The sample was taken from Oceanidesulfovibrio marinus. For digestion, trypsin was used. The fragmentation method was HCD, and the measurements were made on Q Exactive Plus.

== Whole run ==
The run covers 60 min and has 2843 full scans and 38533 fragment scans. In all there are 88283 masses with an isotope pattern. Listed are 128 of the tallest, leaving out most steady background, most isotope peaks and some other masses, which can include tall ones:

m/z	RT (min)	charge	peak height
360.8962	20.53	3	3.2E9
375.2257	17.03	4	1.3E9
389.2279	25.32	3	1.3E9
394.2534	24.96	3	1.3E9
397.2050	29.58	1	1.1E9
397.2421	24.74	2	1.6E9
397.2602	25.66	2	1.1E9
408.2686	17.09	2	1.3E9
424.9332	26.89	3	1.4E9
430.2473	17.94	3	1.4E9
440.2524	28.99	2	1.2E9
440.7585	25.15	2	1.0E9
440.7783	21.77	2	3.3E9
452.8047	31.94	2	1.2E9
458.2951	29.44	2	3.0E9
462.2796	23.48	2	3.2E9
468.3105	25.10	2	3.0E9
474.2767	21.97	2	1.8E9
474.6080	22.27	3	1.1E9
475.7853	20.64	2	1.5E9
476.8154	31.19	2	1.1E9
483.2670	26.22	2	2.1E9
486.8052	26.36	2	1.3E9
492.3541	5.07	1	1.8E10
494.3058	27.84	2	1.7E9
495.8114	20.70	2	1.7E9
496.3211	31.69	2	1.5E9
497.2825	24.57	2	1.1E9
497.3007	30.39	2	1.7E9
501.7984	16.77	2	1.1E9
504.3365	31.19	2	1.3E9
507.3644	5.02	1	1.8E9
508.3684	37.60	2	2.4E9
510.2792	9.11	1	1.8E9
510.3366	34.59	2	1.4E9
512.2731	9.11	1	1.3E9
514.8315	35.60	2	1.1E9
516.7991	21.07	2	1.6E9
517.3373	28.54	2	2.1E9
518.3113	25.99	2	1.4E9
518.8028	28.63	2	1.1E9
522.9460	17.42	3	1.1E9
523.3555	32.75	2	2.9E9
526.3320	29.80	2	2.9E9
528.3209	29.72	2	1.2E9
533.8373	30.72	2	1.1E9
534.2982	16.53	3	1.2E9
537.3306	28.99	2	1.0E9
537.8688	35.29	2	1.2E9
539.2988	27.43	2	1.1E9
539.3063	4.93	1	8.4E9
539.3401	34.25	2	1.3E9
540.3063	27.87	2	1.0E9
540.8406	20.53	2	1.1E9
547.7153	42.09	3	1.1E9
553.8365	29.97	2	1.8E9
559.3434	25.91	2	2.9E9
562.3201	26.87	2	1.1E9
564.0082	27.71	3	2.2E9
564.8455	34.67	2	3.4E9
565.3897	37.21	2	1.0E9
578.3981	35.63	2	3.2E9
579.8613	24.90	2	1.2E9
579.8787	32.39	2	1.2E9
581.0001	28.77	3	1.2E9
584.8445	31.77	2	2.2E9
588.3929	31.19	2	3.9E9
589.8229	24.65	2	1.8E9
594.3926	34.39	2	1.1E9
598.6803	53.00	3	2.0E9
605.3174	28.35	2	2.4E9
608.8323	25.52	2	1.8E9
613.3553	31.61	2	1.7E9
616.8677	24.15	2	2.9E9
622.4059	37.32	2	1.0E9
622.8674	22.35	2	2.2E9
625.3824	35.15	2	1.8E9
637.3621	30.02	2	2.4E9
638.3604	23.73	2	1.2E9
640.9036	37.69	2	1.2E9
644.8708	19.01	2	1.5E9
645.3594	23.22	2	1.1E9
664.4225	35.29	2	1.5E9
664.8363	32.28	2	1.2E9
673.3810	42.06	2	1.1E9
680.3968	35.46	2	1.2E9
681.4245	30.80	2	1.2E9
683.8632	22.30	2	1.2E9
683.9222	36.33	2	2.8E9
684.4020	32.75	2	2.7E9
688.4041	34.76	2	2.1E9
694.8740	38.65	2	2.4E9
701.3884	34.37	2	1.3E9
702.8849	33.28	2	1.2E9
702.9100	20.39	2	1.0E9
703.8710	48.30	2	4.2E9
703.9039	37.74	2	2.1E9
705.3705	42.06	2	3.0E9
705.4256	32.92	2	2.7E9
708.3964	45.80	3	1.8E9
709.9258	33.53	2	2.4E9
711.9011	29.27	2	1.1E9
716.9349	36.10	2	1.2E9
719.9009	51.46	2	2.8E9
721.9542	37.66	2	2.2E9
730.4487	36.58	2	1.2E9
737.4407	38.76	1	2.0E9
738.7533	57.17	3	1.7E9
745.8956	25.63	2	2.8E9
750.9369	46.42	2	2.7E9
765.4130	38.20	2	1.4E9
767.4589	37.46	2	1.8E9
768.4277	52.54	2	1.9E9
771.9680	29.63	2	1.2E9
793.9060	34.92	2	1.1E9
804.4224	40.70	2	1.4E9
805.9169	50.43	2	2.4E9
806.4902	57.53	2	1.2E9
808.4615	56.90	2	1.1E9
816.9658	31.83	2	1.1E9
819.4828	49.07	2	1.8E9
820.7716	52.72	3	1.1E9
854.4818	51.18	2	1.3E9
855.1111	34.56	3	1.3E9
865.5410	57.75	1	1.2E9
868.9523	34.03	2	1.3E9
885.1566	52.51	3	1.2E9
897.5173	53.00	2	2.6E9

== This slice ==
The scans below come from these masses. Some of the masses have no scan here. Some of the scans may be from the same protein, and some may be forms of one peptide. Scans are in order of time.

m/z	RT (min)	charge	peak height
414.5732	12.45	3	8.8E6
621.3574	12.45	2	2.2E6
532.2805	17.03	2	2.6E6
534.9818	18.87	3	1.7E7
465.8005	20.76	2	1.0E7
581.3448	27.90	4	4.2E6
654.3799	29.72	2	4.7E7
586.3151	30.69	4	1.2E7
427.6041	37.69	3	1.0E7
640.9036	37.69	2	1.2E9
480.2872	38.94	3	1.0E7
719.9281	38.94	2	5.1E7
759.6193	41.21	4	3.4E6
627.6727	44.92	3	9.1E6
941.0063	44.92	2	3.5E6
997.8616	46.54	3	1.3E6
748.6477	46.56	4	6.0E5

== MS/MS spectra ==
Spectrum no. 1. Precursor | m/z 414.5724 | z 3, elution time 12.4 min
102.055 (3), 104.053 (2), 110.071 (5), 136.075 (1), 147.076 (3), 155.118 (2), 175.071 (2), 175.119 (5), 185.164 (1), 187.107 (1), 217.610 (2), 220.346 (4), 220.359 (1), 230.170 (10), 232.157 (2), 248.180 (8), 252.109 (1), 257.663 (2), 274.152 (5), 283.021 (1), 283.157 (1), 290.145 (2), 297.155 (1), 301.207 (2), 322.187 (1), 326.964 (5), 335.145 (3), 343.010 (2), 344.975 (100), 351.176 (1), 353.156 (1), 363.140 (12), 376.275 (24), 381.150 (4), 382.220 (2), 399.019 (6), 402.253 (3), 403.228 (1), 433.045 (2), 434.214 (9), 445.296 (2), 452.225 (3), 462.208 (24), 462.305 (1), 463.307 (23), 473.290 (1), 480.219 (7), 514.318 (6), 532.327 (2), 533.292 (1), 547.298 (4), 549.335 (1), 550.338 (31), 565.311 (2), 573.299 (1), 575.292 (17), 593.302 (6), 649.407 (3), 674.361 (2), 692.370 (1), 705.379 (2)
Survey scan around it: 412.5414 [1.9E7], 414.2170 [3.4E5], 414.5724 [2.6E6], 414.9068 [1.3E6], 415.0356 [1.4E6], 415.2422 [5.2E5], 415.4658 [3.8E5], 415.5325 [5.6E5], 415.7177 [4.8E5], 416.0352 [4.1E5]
Match: EGGHVLVSSK(tmt) - 99%
Protein: Aliphatic sulfonate ABC transporter substrate-binding protein (E8L03_00975, A0ABX6NAG7)
Assignments:
- 376.275: y1
- 463.307: y2
- 232.157: y2++
- 550.338: y3
- 649.407: y4
- 381.150: b4
- 480.219: b5
- 593.302: b6
- 297.155: b6++
- 692.370: b7
- 445.296: y2-H2O
- 532.327: y3-H2O
- 363.140: b4-H2O
- 462.208: b5-H2O
- 575.292: b6-H2O
- 674.361: b7-H2O
- 102.055: a1
- 353.156: a4
- 452.225: a5
- 565.311: a6
- 147.076: int(SS-CO)
- 175.071: int(SS)
- 187.107: int(VS)
- 252.109: int(GGH)
- 351.176: int(GGHV)
- 110.071: imm. H
- 230.170: cleaved tag

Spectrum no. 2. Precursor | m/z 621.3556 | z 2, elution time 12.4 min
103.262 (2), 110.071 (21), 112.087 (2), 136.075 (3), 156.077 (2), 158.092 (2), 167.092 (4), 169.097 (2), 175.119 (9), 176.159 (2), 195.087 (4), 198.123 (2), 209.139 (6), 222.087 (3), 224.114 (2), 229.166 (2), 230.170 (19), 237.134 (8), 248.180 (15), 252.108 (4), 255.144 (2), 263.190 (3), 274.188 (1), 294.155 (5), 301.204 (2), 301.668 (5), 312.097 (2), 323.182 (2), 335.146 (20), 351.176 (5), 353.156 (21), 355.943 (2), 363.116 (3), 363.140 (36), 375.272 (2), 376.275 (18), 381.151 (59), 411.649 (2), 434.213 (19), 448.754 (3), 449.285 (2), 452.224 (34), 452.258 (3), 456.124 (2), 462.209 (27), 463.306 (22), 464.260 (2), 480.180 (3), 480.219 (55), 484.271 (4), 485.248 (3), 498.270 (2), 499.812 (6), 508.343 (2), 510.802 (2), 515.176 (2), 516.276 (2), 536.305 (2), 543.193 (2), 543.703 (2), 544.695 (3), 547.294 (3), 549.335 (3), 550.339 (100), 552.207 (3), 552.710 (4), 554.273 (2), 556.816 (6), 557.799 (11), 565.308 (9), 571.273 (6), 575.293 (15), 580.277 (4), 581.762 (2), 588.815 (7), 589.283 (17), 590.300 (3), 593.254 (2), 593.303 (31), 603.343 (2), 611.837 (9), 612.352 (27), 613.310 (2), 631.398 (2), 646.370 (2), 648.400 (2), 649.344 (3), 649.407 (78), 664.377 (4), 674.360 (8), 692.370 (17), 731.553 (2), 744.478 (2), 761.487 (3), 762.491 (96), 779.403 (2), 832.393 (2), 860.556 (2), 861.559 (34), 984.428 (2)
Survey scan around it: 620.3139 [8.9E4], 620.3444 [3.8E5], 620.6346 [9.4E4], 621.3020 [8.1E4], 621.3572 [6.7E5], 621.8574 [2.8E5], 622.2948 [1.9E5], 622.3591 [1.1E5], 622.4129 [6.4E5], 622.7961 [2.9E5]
The same neutral mass as scan 1, in a different charge state and at about the same time. Recurring here: scan 1's b4, b5, b6, b7, y1, y2, y3 and y4.
Match: EGGHVLVSSK(tmt) - 99%
Protein: Aliphatic sulfonate ABC transporter substrate-binding protein (E8L03_00975, A0ABX6NAG7)
Assignments:
- 376.275: y1
- 463.306: y2
- 550.339: y3
- 649.407: y4
- 762.491: y5
- 861.559: y6
- 499.812: y7++
- 381.151: b4
- 480.219: b5
- 593.303: b6
- 692.370: b7
- 779.403: b8
- 631.398: y4-H2O
- 744.478: y5-H2O
- 363.140: b4-H2O
- 462.209: b5-H2O
- 575.293: b6-H2O
- 674.360: b7-H2O
- 353.156: a4
- 452.224: a5
- 565.308: a6
- 664.377: a7
- 612.352: precursor-H2O++
- 167.092: int(GH-CO)
- 195.087: int(GH)
- 209.139: int(HV-CO)
- 237.134: int(HV)
- 252.108: int(GGH)
- 294.155: int(GHV)
- 351.176: int(GGHV)
- 449.285: int(HVLV)
- 110.071: imm. H
- 230.170: cleaved tag

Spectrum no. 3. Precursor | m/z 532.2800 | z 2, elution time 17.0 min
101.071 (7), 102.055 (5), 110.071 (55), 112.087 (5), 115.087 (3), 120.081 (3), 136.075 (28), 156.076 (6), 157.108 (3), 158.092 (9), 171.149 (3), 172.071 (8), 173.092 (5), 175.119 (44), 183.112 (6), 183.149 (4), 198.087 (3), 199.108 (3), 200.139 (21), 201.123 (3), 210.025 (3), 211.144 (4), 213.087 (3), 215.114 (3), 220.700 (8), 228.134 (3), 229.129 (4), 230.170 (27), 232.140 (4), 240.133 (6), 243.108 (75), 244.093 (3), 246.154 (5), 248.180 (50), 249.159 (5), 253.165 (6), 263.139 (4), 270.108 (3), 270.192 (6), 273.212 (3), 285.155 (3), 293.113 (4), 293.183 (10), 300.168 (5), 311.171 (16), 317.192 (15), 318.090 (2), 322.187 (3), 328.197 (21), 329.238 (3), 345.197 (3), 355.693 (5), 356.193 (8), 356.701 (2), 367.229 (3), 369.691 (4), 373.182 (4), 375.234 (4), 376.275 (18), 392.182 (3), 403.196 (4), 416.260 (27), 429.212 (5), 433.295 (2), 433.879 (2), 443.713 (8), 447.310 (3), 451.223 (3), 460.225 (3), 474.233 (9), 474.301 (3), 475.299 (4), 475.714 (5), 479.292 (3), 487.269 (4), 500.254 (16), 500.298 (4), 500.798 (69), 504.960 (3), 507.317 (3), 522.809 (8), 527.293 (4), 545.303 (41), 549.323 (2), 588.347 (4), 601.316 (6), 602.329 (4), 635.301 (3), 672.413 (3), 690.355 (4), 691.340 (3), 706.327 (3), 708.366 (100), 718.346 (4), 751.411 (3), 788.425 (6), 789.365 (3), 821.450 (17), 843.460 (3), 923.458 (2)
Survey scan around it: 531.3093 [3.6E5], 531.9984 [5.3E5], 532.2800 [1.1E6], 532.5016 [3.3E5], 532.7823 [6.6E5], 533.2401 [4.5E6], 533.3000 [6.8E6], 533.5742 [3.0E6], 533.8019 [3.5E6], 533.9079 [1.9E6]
Match: AGNIYEVAAR - 99%
Protein: Aliphatic sulfonate ABC transporter substrate-binding protein (E8L03_00975, A0ABX6NAG7)
Assignments:
- 175.119: y1
- 246.154: y2
- 317.192: y3
- 416.260: y4
- 545.303: y5
- 708.366: y6
- 821.450: y7
- 243.108: b3
- 356.193: b4
- 157.108: y1-H2O
- 158.092: y1-NH3
- 229.129: y2-NH3
- 300.168: y3-NH3
- 527.293: y5-H2O
- 690.355: y6-H2O
- 691.340: y6-NH3
- 101.071: a2
- 215.114: a3
- 328.197: a4
- 172.071: int(GN)
- 200.139: int(NI-CO)
- 228.134: int(NI)
- 285.155: int(GNI)
- 293.113: int(YE)
- 392.182: int(YEV)
- 102.055: imm. E
- 112.087: imm. R-NH3
- 136.075: imm. Y

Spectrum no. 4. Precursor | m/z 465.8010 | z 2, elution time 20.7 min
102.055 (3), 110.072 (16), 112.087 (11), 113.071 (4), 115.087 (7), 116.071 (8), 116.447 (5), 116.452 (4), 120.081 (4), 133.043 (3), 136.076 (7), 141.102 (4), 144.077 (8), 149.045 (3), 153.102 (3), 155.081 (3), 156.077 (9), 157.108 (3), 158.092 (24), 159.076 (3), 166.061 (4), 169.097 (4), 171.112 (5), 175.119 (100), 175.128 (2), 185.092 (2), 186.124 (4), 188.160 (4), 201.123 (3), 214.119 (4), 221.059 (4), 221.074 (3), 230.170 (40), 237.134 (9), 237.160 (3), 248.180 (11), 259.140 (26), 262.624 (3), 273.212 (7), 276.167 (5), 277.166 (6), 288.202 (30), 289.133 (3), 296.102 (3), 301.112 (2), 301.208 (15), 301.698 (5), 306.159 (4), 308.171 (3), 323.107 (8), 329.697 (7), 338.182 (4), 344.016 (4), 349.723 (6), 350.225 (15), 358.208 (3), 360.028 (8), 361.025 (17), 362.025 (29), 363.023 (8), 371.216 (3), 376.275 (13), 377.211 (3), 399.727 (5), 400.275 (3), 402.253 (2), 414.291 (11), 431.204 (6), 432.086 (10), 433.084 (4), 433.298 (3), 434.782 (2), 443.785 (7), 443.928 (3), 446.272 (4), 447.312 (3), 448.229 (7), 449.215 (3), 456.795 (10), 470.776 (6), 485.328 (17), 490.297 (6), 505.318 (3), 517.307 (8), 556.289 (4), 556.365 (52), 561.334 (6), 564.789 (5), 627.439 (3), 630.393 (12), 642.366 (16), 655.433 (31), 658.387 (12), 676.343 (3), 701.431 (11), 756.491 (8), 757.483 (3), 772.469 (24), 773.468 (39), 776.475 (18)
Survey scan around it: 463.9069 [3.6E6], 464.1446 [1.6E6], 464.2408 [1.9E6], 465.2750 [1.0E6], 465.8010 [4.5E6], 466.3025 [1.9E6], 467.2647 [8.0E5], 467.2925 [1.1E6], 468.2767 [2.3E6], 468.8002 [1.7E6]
Match: (tmt)-ALAAVTR - 99%
Protein: HD domain-containing protein (E8L03_11920, A0ABX6NG90)
Assignments:
- 175.119: y1
- 276.167: y2
- 446.272: y4
- 517.307: y5
- 630.393: y6
- 301.208: b1
- 414.291: b2
- 485.328: b3
- 556.365: b4
- 655.433: b5
- 157.108: y1-H2O
- 158.092: y1-NH3
- 259.140: y2-NH3
- 358.208: y3-NH3
- 273.212: a1
- 627.439: a5
- 456.795: precursor-H2O++
- 112.087: imm. R-NH3
- 230.170: cleaved tag

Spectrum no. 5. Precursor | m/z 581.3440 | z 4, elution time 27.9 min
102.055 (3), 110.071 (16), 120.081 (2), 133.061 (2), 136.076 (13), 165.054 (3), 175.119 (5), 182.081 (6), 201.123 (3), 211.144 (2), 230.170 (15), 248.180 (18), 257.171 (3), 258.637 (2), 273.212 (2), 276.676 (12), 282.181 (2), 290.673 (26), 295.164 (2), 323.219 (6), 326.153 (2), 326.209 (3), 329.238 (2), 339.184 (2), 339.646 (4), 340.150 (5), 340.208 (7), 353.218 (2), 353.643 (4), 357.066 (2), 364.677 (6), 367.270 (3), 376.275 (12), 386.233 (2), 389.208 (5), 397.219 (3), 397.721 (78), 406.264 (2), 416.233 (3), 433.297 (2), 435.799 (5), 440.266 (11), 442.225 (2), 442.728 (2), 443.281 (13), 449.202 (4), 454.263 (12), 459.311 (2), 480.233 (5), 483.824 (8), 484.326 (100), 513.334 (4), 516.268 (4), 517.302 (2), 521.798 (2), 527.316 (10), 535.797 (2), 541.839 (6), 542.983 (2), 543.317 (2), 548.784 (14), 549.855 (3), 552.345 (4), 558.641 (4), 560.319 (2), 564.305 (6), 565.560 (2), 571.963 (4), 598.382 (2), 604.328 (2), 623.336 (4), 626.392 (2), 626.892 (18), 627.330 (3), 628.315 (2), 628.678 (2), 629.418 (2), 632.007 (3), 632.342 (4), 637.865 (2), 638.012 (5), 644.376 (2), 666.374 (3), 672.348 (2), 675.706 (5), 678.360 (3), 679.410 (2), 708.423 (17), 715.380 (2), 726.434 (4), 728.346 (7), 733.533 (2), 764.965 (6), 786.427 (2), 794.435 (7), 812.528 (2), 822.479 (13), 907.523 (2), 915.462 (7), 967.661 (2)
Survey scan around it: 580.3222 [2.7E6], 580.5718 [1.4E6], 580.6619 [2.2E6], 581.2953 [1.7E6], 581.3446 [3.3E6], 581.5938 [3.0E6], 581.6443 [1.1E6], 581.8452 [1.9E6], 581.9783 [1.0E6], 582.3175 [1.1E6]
Match: (tmt)-VNHVDIYGIDPHK(tmt)K(tmt) - 99%
Protein: Large ribosomal subunit protein bL25 (rplY, A0A6P1ZMI1)
Assignments:
- 376.275: y1
- 733.533: y2
- 367.270: y2++
- 435.799: y3++
- 484.326: y4++
- 323.219: y4+++
- 541.839: y5++
- 598.382: y6++
- 626.892: y7++
- 708.423: y8++
- 764.965: y9++
- 822.479: y10++
- 329.238: b1
- 443.281: b2
- 290.673: b3++
- 679.410: b4
- 340.208: b4++
- 794.435: b5
- 397.721: b5++
- 907.523: b6
- 454.263: b6++
- 535.797: b7++
- 564.305: b8++
- 678.360: b10++
- 389.208: b5-NH3++
- 552.345: a3
- 449.202: int(DIYG)
- 110.071: imm. H
- 136.076: imm. Y
- 230.170: cleaved tag

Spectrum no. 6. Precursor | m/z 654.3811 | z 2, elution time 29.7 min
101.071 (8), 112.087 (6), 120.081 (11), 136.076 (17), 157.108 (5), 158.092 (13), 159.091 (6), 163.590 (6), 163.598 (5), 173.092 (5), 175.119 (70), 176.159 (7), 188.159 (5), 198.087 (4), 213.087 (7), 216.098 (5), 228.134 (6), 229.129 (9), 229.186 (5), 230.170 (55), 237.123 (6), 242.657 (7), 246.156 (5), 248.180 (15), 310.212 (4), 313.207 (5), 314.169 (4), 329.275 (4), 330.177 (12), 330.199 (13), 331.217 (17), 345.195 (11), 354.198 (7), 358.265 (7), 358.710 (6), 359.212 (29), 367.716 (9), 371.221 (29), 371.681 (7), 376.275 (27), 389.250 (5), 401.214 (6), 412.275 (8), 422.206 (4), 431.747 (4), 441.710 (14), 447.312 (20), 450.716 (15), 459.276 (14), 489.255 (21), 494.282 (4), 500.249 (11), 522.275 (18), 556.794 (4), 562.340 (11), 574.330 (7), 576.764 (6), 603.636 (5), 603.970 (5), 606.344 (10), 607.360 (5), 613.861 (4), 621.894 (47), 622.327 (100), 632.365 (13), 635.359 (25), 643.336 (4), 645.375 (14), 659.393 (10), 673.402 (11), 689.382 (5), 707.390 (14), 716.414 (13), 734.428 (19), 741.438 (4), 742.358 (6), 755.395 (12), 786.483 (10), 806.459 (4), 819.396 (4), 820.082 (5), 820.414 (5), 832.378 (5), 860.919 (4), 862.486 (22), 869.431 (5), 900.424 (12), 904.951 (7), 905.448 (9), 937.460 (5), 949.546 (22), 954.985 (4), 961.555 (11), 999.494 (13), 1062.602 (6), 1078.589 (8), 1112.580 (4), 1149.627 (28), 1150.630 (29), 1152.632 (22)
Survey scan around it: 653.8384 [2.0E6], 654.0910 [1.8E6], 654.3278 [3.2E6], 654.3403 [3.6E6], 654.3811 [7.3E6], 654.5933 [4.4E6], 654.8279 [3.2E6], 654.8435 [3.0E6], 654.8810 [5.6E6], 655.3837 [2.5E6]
Match: (tmt)-EYIVQVTAR - 99%
Protein: Large ribosomal subunit protein bL25 (rplY, A0A6P1ZMI1)
Assignments:
- 175.119: y1
- 246.156: y2
- 574.330: y5
- 673.402: y6
- 786.483: y7
- 949.546: y8
- 359.212: b1
- 522.275: b2
- 635.359: b3
- 734.428: b4
- 862.486: b5
- 961.555: b6
- 1062.602: b7
- 157.108: y1-H2O
- 158.092: y1-NH3
- 229.129: y2-NH3
- 330.177: y3-NH3
- 716.414: b4-H2O
- 331.217: a1
- 494.282: a2
- 607.360: a3
- 645.375: precursor-H2O++
- 101.071: imm. Q
- 112.087: imm. R-NH3
- 136.076: imm. Y
- 230.170: cleaved tag

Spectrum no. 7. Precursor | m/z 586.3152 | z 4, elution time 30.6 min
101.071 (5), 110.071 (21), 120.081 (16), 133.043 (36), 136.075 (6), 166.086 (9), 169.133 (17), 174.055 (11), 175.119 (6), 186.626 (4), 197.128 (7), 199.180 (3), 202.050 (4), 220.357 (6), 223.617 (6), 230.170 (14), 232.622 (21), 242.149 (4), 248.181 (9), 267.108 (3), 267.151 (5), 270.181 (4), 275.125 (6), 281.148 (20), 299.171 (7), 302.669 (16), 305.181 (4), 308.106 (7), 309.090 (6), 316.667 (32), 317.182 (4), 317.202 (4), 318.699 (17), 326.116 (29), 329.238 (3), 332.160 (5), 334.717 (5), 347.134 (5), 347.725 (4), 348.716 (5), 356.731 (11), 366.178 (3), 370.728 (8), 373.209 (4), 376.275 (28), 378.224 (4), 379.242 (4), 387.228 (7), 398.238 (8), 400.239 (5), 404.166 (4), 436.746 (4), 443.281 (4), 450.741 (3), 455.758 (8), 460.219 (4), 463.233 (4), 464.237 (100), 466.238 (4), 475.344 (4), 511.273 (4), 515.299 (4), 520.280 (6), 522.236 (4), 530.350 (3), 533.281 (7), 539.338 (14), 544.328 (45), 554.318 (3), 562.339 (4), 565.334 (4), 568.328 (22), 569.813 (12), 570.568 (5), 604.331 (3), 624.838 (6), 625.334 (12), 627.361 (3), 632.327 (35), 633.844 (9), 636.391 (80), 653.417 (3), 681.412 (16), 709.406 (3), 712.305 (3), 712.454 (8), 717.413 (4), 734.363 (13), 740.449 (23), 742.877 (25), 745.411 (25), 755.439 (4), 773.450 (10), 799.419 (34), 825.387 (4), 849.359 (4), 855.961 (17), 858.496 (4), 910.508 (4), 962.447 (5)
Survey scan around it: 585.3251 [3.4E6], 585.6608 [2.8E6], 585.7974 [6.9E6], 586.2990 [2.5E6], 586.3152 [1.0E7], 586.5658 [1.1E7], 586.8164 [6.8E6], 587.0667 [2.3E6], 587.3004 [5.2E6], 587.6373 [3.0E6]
Match: (tmt)-SM(ox)PAIIW(diox)QVEHHPYK(tmt) - 90%
Protein: Large ribosomal subunit protein bL25 (rplY, A0A6P1ZMI1)
Assignments:
- 376.275: y1
- 539.338: y2
- 636.391: y3
- 318.699: y3++
- 773.450: y4
- 387.228: y4++
- 910.508: y5
- 455.758: y5++
- 520.280: y6++
- 569.813: y7++
- 633.844: y8++
- 742.877: y9++
- 799.419: y10++
- 533.281: y10+++
- 855.961: y11++
- 317.202: b1
- 464.237: b2
- 632.327: b4
- 745.411: b5
- 858.496: b6
- 755.439: y4-H2O
- 511.273: y6-H2O++
- 624.838: y8-H2O++
- 625.334: y8-NH3++
- 734.363: y9-NH3++
- 400.239: b2-CH4SO
- 568.328: b4-CH4SO
- 681.412: b5-CH4SO
- 604.331: a4
- 717.413: a5
- 267.108: int(EH)
- 275.125: int(HH)
- 332.160: int(IW(diox))
- 347.134: int(W(diox)Q)
- 366.178: int(VEH)
- 404.166: int(EHH)
- 460.219: int(IW(diox)Q)
- 101.071: imm. Q
- 110.071: imm. H
- 136.075: imm. Y
- 230.170: cleaved tag

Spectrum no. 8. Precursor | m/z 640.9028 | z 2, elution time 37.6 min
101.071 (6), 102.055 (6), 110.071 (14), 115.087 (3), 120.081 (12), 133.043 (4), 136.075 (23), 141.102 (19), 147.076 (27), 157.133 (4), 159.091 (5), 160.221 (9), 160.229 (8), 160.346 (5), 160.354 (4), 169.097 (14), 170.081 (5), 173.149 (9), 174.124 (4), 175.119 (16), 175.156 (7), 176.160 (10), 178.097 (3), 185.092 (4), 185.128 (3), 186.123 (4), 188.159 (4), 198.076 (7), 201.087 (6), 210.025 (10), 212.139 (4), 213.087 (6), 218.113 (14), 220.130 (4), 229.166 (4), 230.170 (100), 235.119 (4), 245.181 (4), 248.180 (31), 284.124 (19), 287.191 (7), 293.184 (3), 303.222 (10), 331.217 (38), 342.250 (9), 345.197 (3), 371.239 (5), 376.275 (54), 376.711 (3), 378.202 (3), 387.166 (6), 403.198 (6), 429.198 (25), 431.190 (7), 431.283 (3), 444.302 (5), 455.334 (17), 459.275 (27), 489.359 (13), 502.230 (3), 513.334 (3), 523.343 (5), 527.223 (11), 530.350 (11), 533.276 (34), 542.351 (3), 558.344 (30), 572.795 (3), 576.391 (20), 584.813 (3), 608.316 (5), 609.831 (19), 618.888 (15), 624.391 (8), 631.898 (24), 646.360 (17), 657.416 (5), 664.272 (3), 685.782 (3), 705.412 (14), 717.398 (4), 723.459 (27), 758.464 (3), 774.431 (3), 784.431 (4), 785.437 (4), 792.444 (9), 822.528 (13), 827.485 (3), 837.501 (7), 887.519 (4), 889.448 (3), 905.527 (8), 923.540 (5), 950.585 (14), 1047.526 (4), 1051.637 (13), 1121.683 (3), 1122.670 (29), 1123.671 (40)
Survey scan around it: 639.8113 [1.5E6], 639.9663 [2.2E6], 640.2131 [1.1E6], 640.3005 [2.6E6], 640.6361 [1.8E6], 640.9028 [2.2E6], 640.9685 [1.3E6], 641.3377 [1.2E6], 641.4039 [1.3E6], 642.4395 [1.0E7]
Match: (tmt)-TQVFSLK(tmt) - 95%
Protein: Large ribosomal subunit protein bL25 (rplY, A0A6P1ZMI1)
Assignments:
- 376.275: y1
- 489.359: y2
- 576.391: y3
- 723.459: y4
- 822.528: y5
- 950.585: y6
- 331.217: b1
- 459.275: b2
- 558.344: b3
- 705.412: b4
- 792.444: b5
- 905.527: b6
- 774.431: b5-H2O
- 887.519: b6-H2O
- 303.222: a1
- 431.283: a2
- 530.350: a3
- 631.898: precursor-H2O++
- 101.071: imm. Q
- 120.081: imm. F
- 230.170: cleaved tag

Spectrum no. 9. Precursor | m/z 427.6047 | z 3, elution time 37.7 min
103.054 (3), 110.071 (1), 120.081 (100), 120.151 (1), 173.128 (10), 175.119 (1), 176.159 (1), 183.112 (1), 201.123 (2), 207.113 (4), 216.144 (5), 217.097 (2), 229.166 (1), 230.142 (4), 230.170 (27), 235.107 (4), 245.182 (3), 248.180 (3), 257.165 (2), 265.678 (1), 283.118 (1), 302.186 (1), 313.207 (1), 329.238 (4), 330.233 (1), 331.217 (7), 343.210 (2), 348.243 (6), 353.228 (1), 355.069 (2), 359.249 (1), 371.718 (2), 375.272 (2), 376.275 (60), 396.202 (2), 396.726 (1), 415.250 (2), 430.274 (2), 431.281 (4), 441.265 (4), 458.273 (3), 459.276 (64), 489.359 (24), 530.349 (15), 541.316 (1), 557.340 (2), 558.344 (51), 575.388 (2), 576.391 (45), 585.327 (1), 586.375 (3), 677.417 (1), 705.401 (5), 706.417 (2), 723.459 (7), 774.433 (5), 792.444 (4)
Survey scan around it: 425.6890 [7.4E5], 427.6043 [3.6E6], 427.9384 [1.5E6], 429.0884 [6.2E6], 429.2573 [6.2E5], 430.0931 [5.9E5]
The same neutral mass as scan 8, at another charge and at about the same time. Shared peaks include scan 8's b1, b2, b3, b5, y1, y2, y3 and y4.
Match: (tmt)-TQVFSLK(tmt) - 99%
Protein: Large ribosomal subunit protein bL25 (rplY, A0A6P1ZMI1)
Assignments:
- 376.275: y1
- 489.359: y2
- 245.182: y2++
- 576.391: y3
- 723.459: y4
- 331.217: b1
- 459.276: b2
- 558.344: b3
- 792.444: b5
- 359.249: y1-NH3
- 353.228: y4-H2O++
- 441.265: b2-H2O
- 541.316: b3-NH3
- 774.433: b5-H2O
- 431.281: a2
- 530.349: a3
- 173.128: int(SL-CO)
- 183.112: int(SL-H2O)
- 201.123: int(SL)
- 207.113: int(FS-CO)
- 217.097: int(FS-H2O)
- 235.107: int(FS)
- 120.081: imm. F
- 230.170: cleaved tag

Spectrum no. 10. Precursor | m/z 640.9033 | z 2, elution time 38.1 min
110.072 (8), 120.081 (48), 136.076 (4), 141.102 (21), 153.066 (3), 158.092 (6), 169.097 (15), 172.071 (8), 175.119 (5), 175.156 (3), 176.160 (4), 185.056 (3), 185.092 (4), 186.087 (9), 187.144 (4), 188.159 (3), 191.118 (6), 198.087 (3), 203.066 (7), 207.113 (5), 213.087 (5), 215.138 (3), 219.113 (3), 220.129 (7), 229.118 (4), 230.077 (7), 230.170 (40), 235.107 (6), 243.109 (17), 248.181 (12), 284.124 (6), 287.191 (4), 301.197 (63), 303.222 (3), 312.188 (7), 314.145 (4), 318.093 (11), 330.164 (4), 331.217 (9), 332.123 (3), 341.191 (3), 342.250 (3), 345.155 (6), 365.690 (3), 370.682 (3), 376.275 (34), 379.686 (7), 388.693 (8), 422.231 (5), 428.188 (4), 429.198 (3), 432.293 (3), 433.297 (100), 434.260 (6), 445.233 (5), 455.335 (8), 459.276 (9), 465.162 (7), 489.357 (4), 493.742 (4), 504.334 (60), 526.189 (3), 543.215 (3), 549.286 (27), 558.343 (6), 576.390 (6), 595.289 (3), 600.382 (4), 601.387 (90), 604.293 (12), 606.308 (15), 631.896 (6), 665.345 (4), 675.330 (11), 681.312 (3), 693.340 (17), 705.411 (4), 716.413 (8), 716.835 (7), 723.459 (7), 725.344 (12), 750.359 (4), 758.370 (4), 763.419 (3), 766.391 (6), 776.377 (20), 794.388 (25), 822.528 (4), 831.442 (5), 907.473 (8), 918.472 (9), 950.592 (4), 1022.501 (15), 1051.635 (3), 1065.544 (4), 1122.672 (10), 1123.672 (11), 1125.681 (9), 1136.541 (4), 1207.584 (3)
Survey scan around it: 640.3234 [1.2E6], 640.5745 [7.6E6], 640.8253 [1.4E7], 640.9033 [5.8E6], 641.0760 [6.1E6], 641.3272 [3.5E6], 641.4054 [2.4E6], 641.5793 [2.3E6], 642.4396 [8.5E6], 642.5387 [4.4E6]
The same neutral mass as scan 9, at another charge and at about the same time. Shared peaks include scan 9's b1, b2, b3, y1, y2, y3 and y4.
Match: (tmt)-TQVFSLK(tmt) - 90%
Protein: Large ribosomal subunit protein bL25 (rplY, A0A6P1ZMI1)
Assignments:
- 376.275: y1
- 489.357: y2
- 576.390: y3
- 723.459: y4
- 822.528: y5
- 950.592: y6
- 331.217: b1
- 459.276: b2
- 558.343: b3
- 705.411: b4
- 303.222: a1
- 631.896: precursor-H2O++
- 120.081: imm. F
- 230.170: cleaved tag

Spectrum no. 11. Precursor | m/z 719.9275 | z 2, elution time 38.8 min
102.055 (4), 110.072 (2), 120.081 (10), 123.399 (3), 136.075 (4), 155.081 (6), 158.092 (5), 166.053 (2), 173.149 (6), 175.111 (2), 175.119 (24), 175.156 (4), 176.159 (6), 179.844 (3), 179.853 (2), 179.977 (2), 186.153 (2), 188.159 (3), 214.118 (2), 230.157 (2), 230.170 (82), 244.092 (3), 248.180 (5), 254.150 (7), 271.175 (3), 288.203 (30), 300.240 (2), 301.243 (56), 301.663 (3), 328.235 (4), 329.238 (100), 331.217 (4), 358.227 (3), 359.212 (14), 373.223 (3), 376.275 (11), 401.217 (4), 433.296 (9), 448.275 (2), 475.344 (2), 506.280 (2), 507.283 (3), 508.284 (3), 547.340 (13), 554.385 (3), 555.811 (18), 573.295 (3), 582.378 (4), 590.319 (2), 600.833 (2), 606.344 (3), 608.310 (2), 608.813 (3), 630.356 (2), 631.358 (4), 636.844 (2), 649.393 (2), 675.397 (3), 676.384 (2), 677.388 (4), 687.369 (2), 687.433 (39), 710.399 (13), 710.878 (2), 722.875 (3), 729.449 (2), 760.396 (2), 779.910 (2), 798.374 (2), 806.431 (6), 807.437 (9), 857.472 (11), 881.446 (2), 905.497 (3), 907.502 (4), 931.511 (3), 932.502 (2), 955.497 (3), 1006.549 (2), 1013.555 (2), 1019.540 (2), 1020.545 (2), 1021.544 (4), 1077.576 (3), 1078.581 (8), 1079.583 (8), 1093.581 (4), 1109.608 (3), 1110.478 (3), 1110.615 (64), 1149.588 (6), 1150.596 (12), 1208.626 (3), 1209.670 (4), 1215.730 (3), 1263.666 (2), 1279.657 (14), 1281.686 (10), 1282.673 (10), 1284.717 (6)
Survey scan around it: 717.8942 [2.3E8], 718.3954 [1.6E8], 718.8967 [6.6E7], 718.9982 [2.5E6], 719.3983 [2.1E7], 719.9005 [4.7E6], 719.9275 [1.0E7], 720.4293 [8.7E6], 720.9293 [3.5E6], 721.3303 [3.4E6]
Match: (tmt)-VPGVFYNGK(tmt) - 99%
Protein: Large ribosomal subunit protein bL25 (rplY, A0A6P1ZMI1)
Assignments:
- 376.275: y1
- 433.296: y2
- 547.340: y3
- 710.399: y4
- 857.472: y5
- 1013.555: y7
- 507.283: y7++
- 1110.615: y8
- 555.811: y8++
- 329.238: b1
- 582.378: b4
- 729.449: b5
- 1006.549: b7
- 1093.581: y8-NH3
- 301.243: a1
- 554.385: a4
- 155.081: int(PG)
- 254.150: int(PGV)
- 401.217: int(PGVF)
- 120.081: imm. F
- 136.075: imm. Y
- 230.170: cleaved tag

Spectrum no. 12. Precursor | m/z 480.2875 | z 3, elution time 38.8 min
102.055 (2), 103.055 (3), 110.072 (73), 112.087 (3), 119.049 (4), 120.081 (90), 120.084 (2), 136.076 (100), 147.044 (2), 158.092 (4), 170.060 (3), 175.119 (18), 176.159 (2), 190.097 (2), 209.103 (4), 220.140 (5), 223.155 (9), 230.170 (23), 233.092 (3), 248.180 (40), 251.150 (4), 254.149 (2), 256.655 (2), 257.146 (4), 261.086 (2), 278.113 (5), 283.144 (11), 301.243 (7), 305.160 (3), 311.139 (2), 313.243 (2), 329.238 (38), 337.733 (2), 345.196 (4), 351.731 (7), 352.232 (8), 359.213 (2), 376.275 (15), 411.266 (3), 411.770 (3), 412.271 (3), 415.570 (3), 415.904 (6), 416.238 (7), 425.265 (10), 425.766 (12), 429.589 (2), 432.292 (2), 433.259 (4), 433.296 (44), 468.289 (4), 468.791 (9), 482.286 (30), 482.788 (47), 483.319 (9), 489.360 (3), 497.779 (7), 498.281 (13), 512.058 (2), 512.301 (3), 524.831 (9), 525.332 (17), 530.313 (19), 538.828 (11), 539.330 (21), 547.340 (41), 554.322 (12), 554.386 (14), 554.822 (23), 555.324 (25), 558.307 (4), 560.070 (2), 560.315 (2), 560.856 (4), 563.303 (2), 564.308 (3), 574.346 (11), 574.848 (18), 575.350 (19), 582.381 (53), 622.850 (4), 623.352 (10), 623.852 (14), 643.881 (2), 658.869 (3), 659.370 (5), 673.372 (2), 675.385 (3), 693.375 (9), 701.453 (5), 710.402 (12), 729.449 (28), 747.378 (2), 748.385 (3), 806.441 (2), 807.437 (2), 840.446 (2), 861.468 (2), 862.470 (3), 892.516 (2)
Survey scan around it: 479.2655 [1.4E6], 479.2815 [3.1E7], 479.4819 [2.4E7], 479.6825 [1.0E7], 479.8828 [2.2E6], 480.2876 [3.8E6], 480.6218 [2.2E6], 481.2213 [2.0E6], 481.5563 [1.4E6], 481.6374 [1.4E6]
The same neutral mass as scan 11, at another charge and at about the same time. Shared peaks include that scan's b1, b4, b5, y1, y2, y3 and y4.
Match: (tmt)-VPGVFYNGK(tmt) - 99%
Protein: Large ribosomal subunit protein bL25 (rplY, A0A6P1ZMI1)
Assignments:
- 376.275: y1
- 433.296: y2
- 547.340: y3
- 710.402: y4
- 329.238: b1
- 582.381: b4
- 729.449: b5
- 892.516: b6
- 530.313: y3-NH3
- 693.375: y4-NH3
- 840.446: y5-NH3
- 301.243: a1
- 554.386: a4
- 701.453: a5
- 254.149: int(PGV)
- 278.113: int(YN)
- 283.144: int(FY-CO)
- 311.139: int(FY)
- 120.081: imm. F
- 136.076: imm. Y
- 230.170: cleaved tag

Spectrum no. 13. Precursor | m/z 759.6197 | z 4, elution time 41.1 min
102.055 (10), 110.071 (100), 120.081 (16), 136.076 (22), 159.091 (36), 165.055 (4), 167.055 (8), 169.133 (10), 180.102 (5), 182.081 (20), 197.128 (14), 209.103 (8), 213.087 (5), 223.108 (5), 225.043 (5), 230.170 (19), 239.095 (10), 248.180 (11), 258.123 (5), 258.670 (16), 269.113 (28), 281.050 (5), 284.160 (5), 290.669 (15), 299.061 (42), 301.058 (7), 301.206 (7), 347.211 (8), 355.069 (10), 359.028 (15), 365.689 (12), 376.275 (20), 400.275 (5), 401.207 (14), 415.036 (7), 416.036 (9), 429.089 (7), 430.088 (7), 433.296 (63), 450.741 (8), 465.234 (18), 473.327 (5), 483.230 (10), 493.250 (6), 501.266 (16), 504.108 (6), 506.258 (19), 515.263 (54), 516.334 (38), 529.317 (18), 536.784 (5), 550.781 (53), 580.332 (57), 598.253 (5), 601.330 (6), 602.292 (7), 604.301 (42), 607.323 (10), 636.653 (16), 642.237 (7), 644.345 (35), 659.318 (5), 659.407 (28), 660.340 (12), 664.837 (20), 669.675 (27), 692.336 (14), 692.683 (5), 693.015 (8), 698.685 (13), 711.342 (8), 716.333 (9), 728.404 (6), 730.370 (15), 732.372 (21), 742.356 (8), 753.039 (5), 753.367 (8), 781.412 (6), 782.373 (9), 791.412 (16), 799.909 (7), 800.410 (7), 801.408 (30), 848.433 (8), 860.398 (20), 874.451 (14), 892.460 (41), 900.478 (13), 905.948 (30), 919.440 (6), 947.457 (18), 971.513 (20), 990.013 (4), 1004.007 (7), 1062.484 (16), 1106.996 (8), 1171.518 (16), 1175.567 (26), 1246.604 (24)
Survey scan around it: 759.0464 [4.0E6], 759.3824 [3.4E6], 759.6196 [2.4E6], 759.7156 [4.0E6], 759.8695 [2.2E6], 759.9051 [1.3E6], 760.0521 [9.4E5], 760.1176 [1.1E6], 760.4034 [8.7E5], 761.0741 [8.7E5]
Match: (tmt)-AWNEAVAWYNEHPDEGNEIM(ox)GK(tmt) via the M+1 peak - 99%
Protein: Aliphatic sulfonate ABC transporter substrate-binding protein (E8L03_00975, A0ABX6NAG7)
Assignments:
- 376.275: y1
- 433.296: y2
- 580.332: y3
- 290.669: y3++
- 347.211: y4++
- 301.206: b1
- 601.330: b3
- 730.370: b4
- 801.408: b5
- 900.478: b6
- 971.513: b7
- 1106.996: b17++
- 1171.518: b18++
- 516.334: y3-CH4SO
- 258.670: y3-CH4SO++
- 659.318: y10-NH3++
- 642.237: int(PDEGNE)
- 102.055: imm. E
- 110.071: imm. H
- 136.076: imm. Y
- 159.091: imm. W
- 230.170: cleaved tag

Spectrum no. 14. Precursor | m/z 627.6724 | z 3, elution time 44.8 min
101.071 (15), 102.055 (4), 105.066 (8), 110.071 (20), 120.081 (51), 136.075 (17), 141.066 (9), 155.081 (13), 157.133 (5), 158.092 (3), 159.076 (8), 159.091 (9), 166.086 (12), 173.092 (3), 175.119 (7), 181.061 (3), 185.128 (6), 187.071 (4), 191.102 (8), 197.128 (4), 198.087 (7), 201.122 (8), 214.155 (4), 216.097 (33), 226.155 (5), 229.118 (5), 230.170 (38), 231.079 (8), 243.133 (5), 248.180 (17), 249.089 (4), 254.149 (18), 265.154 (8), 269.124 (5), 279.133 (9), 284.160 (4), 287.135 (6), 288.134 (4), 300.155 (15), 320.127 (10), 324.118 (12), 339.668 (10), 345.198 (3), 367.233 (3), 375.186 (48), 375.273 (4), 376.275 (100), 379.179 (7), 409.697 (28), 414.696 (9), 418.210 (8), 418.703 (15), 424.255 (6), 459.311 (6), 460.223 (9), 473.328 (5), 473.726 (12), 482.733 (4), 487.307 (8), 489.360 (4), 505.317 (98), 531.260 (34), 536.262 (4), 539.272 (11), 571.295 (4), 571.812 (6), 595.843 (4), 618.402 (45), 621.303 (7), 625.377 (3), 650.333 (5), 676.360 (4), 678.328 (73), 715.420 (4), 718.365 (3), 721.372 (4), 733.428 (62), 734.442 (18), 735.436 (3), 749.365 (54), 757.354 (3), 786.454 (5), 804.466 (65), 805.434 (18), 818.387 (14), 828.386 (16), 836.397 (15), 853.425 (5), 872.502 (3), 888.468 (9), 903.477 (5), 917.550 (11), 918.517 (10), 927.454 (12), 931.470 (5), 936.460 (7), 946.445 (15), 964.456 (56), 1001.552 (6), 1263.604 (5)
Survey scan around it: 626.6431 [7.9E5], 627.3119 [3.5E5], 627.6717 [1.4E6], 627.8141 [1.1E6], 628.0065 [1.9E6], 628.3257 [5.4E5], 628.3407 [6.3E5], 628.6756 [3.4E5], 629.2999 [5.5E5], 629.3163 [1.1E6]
Match: (tmt)-DDAFASQIADLEK(tmt) - 99%
Protein: Uncharacterized protein (DQK91_00210, A0A6P1ZKB7)
Assignments:
- 376.275: y1
- 505.317: y2
- 618.402: y3
- 733.428: y4
- 804.466: y5
- 917.550: y6
- 345.198: b1
- 460.223: b2
- 531.260: b3
- 678.328: b4
- 749.365: b5
- 836.397: b6
- 964.456: b7
- 1263.604: b10
- 487.307: y2-H2O
- 715.420: y4-H2O
- 786.454: y5-H2O
- 818.387: b6-H2O
- 946.445: b7-H2O
- 650.333: a4
- 721.372: a5
- 936.460: a7
- 141.066: int(AS-H2O)
- 157.133: int(IA-CO)
- 159.076: int(AS)
- 185.128: int(IA)
- 187.071: int(DA)
- 198.087: int(SQ-H2O)
- 201.122: int(DL-CO)
- 216.097: int(SQ)
- 229.118: int(DL)
- 243.133: int(LE)
- 269.124: int(ASQ-H2O)
- 287.135: int(ASQ)
- 300.155: int(IAD)
- 101.071: imm. Q
- 102.055: imm. E
- 120.081: imm. F
- 230.170: cleaved tag

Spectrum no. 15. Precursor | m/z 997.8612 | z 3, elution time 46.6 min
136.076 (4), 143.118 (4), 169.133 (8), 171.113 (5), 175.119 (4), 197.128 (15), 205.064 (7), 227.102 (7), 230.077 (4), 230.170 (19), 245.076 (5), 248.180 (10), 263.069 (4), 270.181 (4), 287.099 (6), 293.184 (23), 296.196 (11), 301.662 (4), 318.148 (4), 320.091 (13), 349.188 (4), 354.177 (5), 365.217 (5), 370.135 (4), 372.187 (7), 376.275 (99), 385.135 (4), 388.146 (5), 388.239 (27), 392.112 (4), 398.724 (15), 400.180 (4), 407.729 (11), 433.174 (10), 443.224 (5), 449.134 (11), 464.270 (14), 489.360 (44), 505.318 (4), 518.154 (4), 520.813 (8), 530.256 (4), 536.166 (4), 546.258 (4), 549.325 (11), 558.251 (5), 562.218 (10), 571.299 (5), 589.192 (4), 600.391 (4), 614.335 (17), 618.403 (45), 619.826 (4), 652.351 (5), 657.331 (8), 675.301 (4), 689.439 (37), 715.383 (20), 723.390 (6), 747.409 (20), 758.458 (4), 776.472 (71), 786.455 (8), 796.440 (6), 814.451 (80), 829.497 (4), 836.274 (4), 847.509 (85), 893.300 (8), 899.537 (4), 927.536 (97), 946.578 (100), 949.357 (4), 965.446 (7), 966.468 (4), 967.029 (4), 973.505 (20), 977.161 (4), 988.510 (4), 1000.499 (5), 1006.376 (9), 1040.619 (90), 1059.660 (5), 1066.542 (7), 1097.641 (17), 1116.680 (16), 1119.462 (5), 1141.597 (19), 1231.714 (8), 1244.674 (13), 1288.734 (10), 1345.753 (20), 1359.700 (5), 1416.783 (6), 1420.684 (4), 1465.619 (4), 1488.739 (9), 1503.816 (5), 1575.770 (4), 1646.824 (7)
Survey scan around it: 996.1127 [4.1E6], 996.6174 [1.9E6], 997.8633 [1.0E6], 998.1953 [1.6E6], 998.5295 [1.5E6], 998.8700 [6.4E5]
Match: (tmt)-GTPETVILGM(ox)DESAGGDGIVASAEIK(tmt) - 99%
Protein: Aliphatic sulfonate ABC transporter substrate-binding protein (E8L03_00975, A0ABX6NAG7)
Assignments:
- 376.275: y1
- 489.360: y2
- 618.403: y3
- 689.439: y4
- 776.472: y5
- 847.509: y6
- 946.578: y7
- 1059.660: y8
- 1116.680: y9
- 1231.714: y10
- 1288.734: y11
- 1345.753: y12
- 1416.783: y13
- 1503.816: y14
- 388.239: b2
- 614.335: b4
- 715.383: b5
- 814.451: b6
- 927.536: b7
- 1040.619: b8
- 1097.641: b9
- 1244.674: b10
- 1359.700: b11
- 1488.739: b12
- 1575.770: b13
- 1646.824: b14
- 600.391: y3-H2O
- 758.458: y5-H2O
- 829.497: y6-H2O
- 796.440: b6-H2O
- 786.455: a6
- 899.537: a7
- 143.118: int(LG-CO)
- 171.113: int(LG)
- 205.064: int(GM(ox))
- 227.102: int(PE)
- 230.077: int(GGD)
- 245.076: int(DE)
- 263.069: int(M(ox)D)
- 270.181: int(GIV)
- 287.099: int(GGDG)
- 318.148: int(LGM(ox))
- 320.091: int(GM(ox)D)
- 392.112: int(M(ox)DE)
- 433.174: int(LGM(ox)D)
- 449.134: int(GM(ox)DE)
- 230.170: cleaved tag

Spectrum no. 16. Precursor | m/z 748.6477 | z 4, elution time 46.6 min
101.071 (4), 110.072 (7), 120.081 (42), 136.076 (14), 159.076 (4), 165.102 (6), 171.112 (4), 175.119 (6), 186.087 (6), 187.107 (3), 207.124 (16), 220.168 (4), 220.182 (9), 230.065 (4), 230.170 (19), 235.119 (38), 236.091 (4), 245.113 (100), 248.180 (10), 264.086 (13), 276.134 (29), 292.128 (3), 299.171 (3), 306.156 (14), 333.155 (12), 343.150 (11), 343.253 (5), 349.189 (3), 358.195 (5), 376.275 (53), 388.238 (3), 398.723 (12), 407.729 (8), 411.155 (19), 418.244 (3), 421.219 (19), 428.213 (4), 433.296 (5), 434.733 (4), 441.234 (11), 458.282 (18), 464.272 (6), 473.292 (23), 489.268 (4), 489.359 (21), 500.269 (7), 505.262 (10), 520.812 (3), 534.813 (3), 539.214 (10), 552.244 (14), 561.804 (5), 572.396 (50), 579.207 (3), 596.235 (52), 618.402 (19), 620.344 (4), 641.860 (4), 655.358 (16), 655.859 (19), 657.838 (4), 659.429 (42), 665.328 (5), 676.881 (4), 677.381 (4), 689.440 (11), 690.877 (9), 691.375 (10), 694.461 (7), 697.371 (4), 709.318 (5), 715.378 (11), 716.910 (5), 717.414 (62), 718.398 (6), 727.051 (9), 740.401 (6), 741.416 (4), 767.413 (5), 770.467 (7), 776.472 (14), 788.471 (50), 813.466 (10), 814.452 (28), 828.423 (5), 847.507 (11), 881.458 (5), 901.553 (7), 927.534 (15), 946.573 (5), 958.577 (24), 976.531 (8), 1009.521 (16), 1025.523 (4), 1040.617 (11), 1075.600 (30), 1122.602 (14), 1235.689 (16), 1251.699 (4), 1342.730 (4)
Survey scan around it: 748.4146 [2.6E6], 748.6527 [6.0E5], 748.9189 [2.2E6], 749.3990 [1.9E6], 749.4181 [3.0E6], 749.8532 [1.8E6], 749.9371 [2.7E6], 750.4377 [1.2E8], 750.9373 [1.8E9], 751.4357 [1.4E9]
Same neutral mass as scan 15, at another charge and at about the same time. Recurring here: that scan's b8, y1, y2, y3, y4, y5, y6 and y7.
Match: (tmt)-GTPETVILGM(ox)DESAGGDGIVASAEIK(tmt) - 90%
Protein: Aliphatic sulfonate ABC transporter substrate-binding protein (E8L03_00975, A0ABX6NAG7)
Assignments:
- 376.275: y1
- 489.359: y2
- 618.402: y3
- 689.440: y4
- 776.472: y5
- 847.507: y6
- 946.573: y7
- 388.238: b2
- 715.378: b5
- 814.452: b6
- 927.534: b7
- 1040.617: b8
- 697.371: b5-H2O
- 230.170: cleaved tag

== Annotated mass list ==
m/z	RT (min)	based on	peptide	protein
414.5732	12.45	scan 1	EGGHVLVSSK(tmt)	Aliphatic sulfonate ABC transporter substrate-binding protein (A0ABX6NAG7)
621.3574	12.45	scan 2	EGGHVLVSSK(tmt)	Aliphatic sulfonate ABC transporter substrate-binding protein (A0ABX6NAG7)
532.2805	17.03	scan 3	AGNIYEVAAR	Aliphatic sulfonate ABC transporter substrate-binding protein (A0ABX6NAG7)
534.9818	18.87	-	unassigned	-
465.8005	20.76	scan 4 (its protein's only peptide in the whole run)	(tmt)-ALAAVTR	HD domain-containing protein (A0ABX6NG90) (rests on one peptide)
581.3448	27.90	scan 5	(tmt)-VNHVDIYGIDPHK(tmt)K(tmt)	rplY
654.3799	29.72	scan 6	(tmt)-EYIVQVTAR	rplY
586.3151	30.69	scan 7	(tmt)-SM(ox)PAIIW(diox)QVEHHPYK(tmt)	rplY
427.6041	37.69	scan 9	(tmt)-TQVFSLK(tmt)	rplY
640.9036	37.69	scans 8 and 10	(tmt)-TQVFSLK(tmt)	rplY
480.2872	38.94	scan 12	(tmt)-VPGVFYNGK(tmt)	rplY
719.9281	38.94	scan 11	(tmt)-VPGVFYNGK(tmt)	rplY
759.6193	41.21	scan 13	(tmt)-AWNEAVAWYNEHPDEGNEIM(ox)GK(tmt) via the M+1 peak	Aliphatic sulfonate ABC transporter substrate-binding protein (A0ABX6NAG7)
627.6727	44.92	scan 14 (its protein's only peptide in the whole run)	(tmt)-DDAFASQIADLEK(tmt)	Uncharacterized protein (A0A6P1ZKB7) (rests on one peptide)
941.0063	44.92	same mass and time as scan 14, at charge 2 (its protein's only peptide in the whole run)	(tmt)-DDAFASQIADLEK(tmt)	Uncharacterized protein (A0A6P1ZKB7) (rests on one peptide)
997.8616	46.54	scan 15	(tmt)-GTPETVILGM(ox)DESAGGDGIVASAEIK(tmt)	Aliphatic sulfonate ABC transporter substrate-binding protein (A0ABX6NAG7)
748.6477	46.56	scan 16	(tmt)-GTPETVILGM(ox)DESAGGDGIVASAEIK(tmt)	Aliphatic sulfonate ABC transporter substrate-binding protein (A0ABX6NAG7)

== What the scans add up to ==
- Scans 1, 2, 3, 13, 15 and 16: 4 peptides of Aliphatic sulfonate ABC transporter substrate-binding protein (E8L03_00975, A0ABX6NAG7). These scans cover residues 99-124, 196-205, 235-256 and 289-298 of its 329 residues.
- Scans 5, 6, 7, 8, 9, 10, 11 and 12: 5 peptides of Large ribosomal subunit protein bL25 (rplY, A0A6P1ZMI1). These scans cover residues 5-13, 30-38, 61-67, 76-90 and 93-106 of its 218 residues.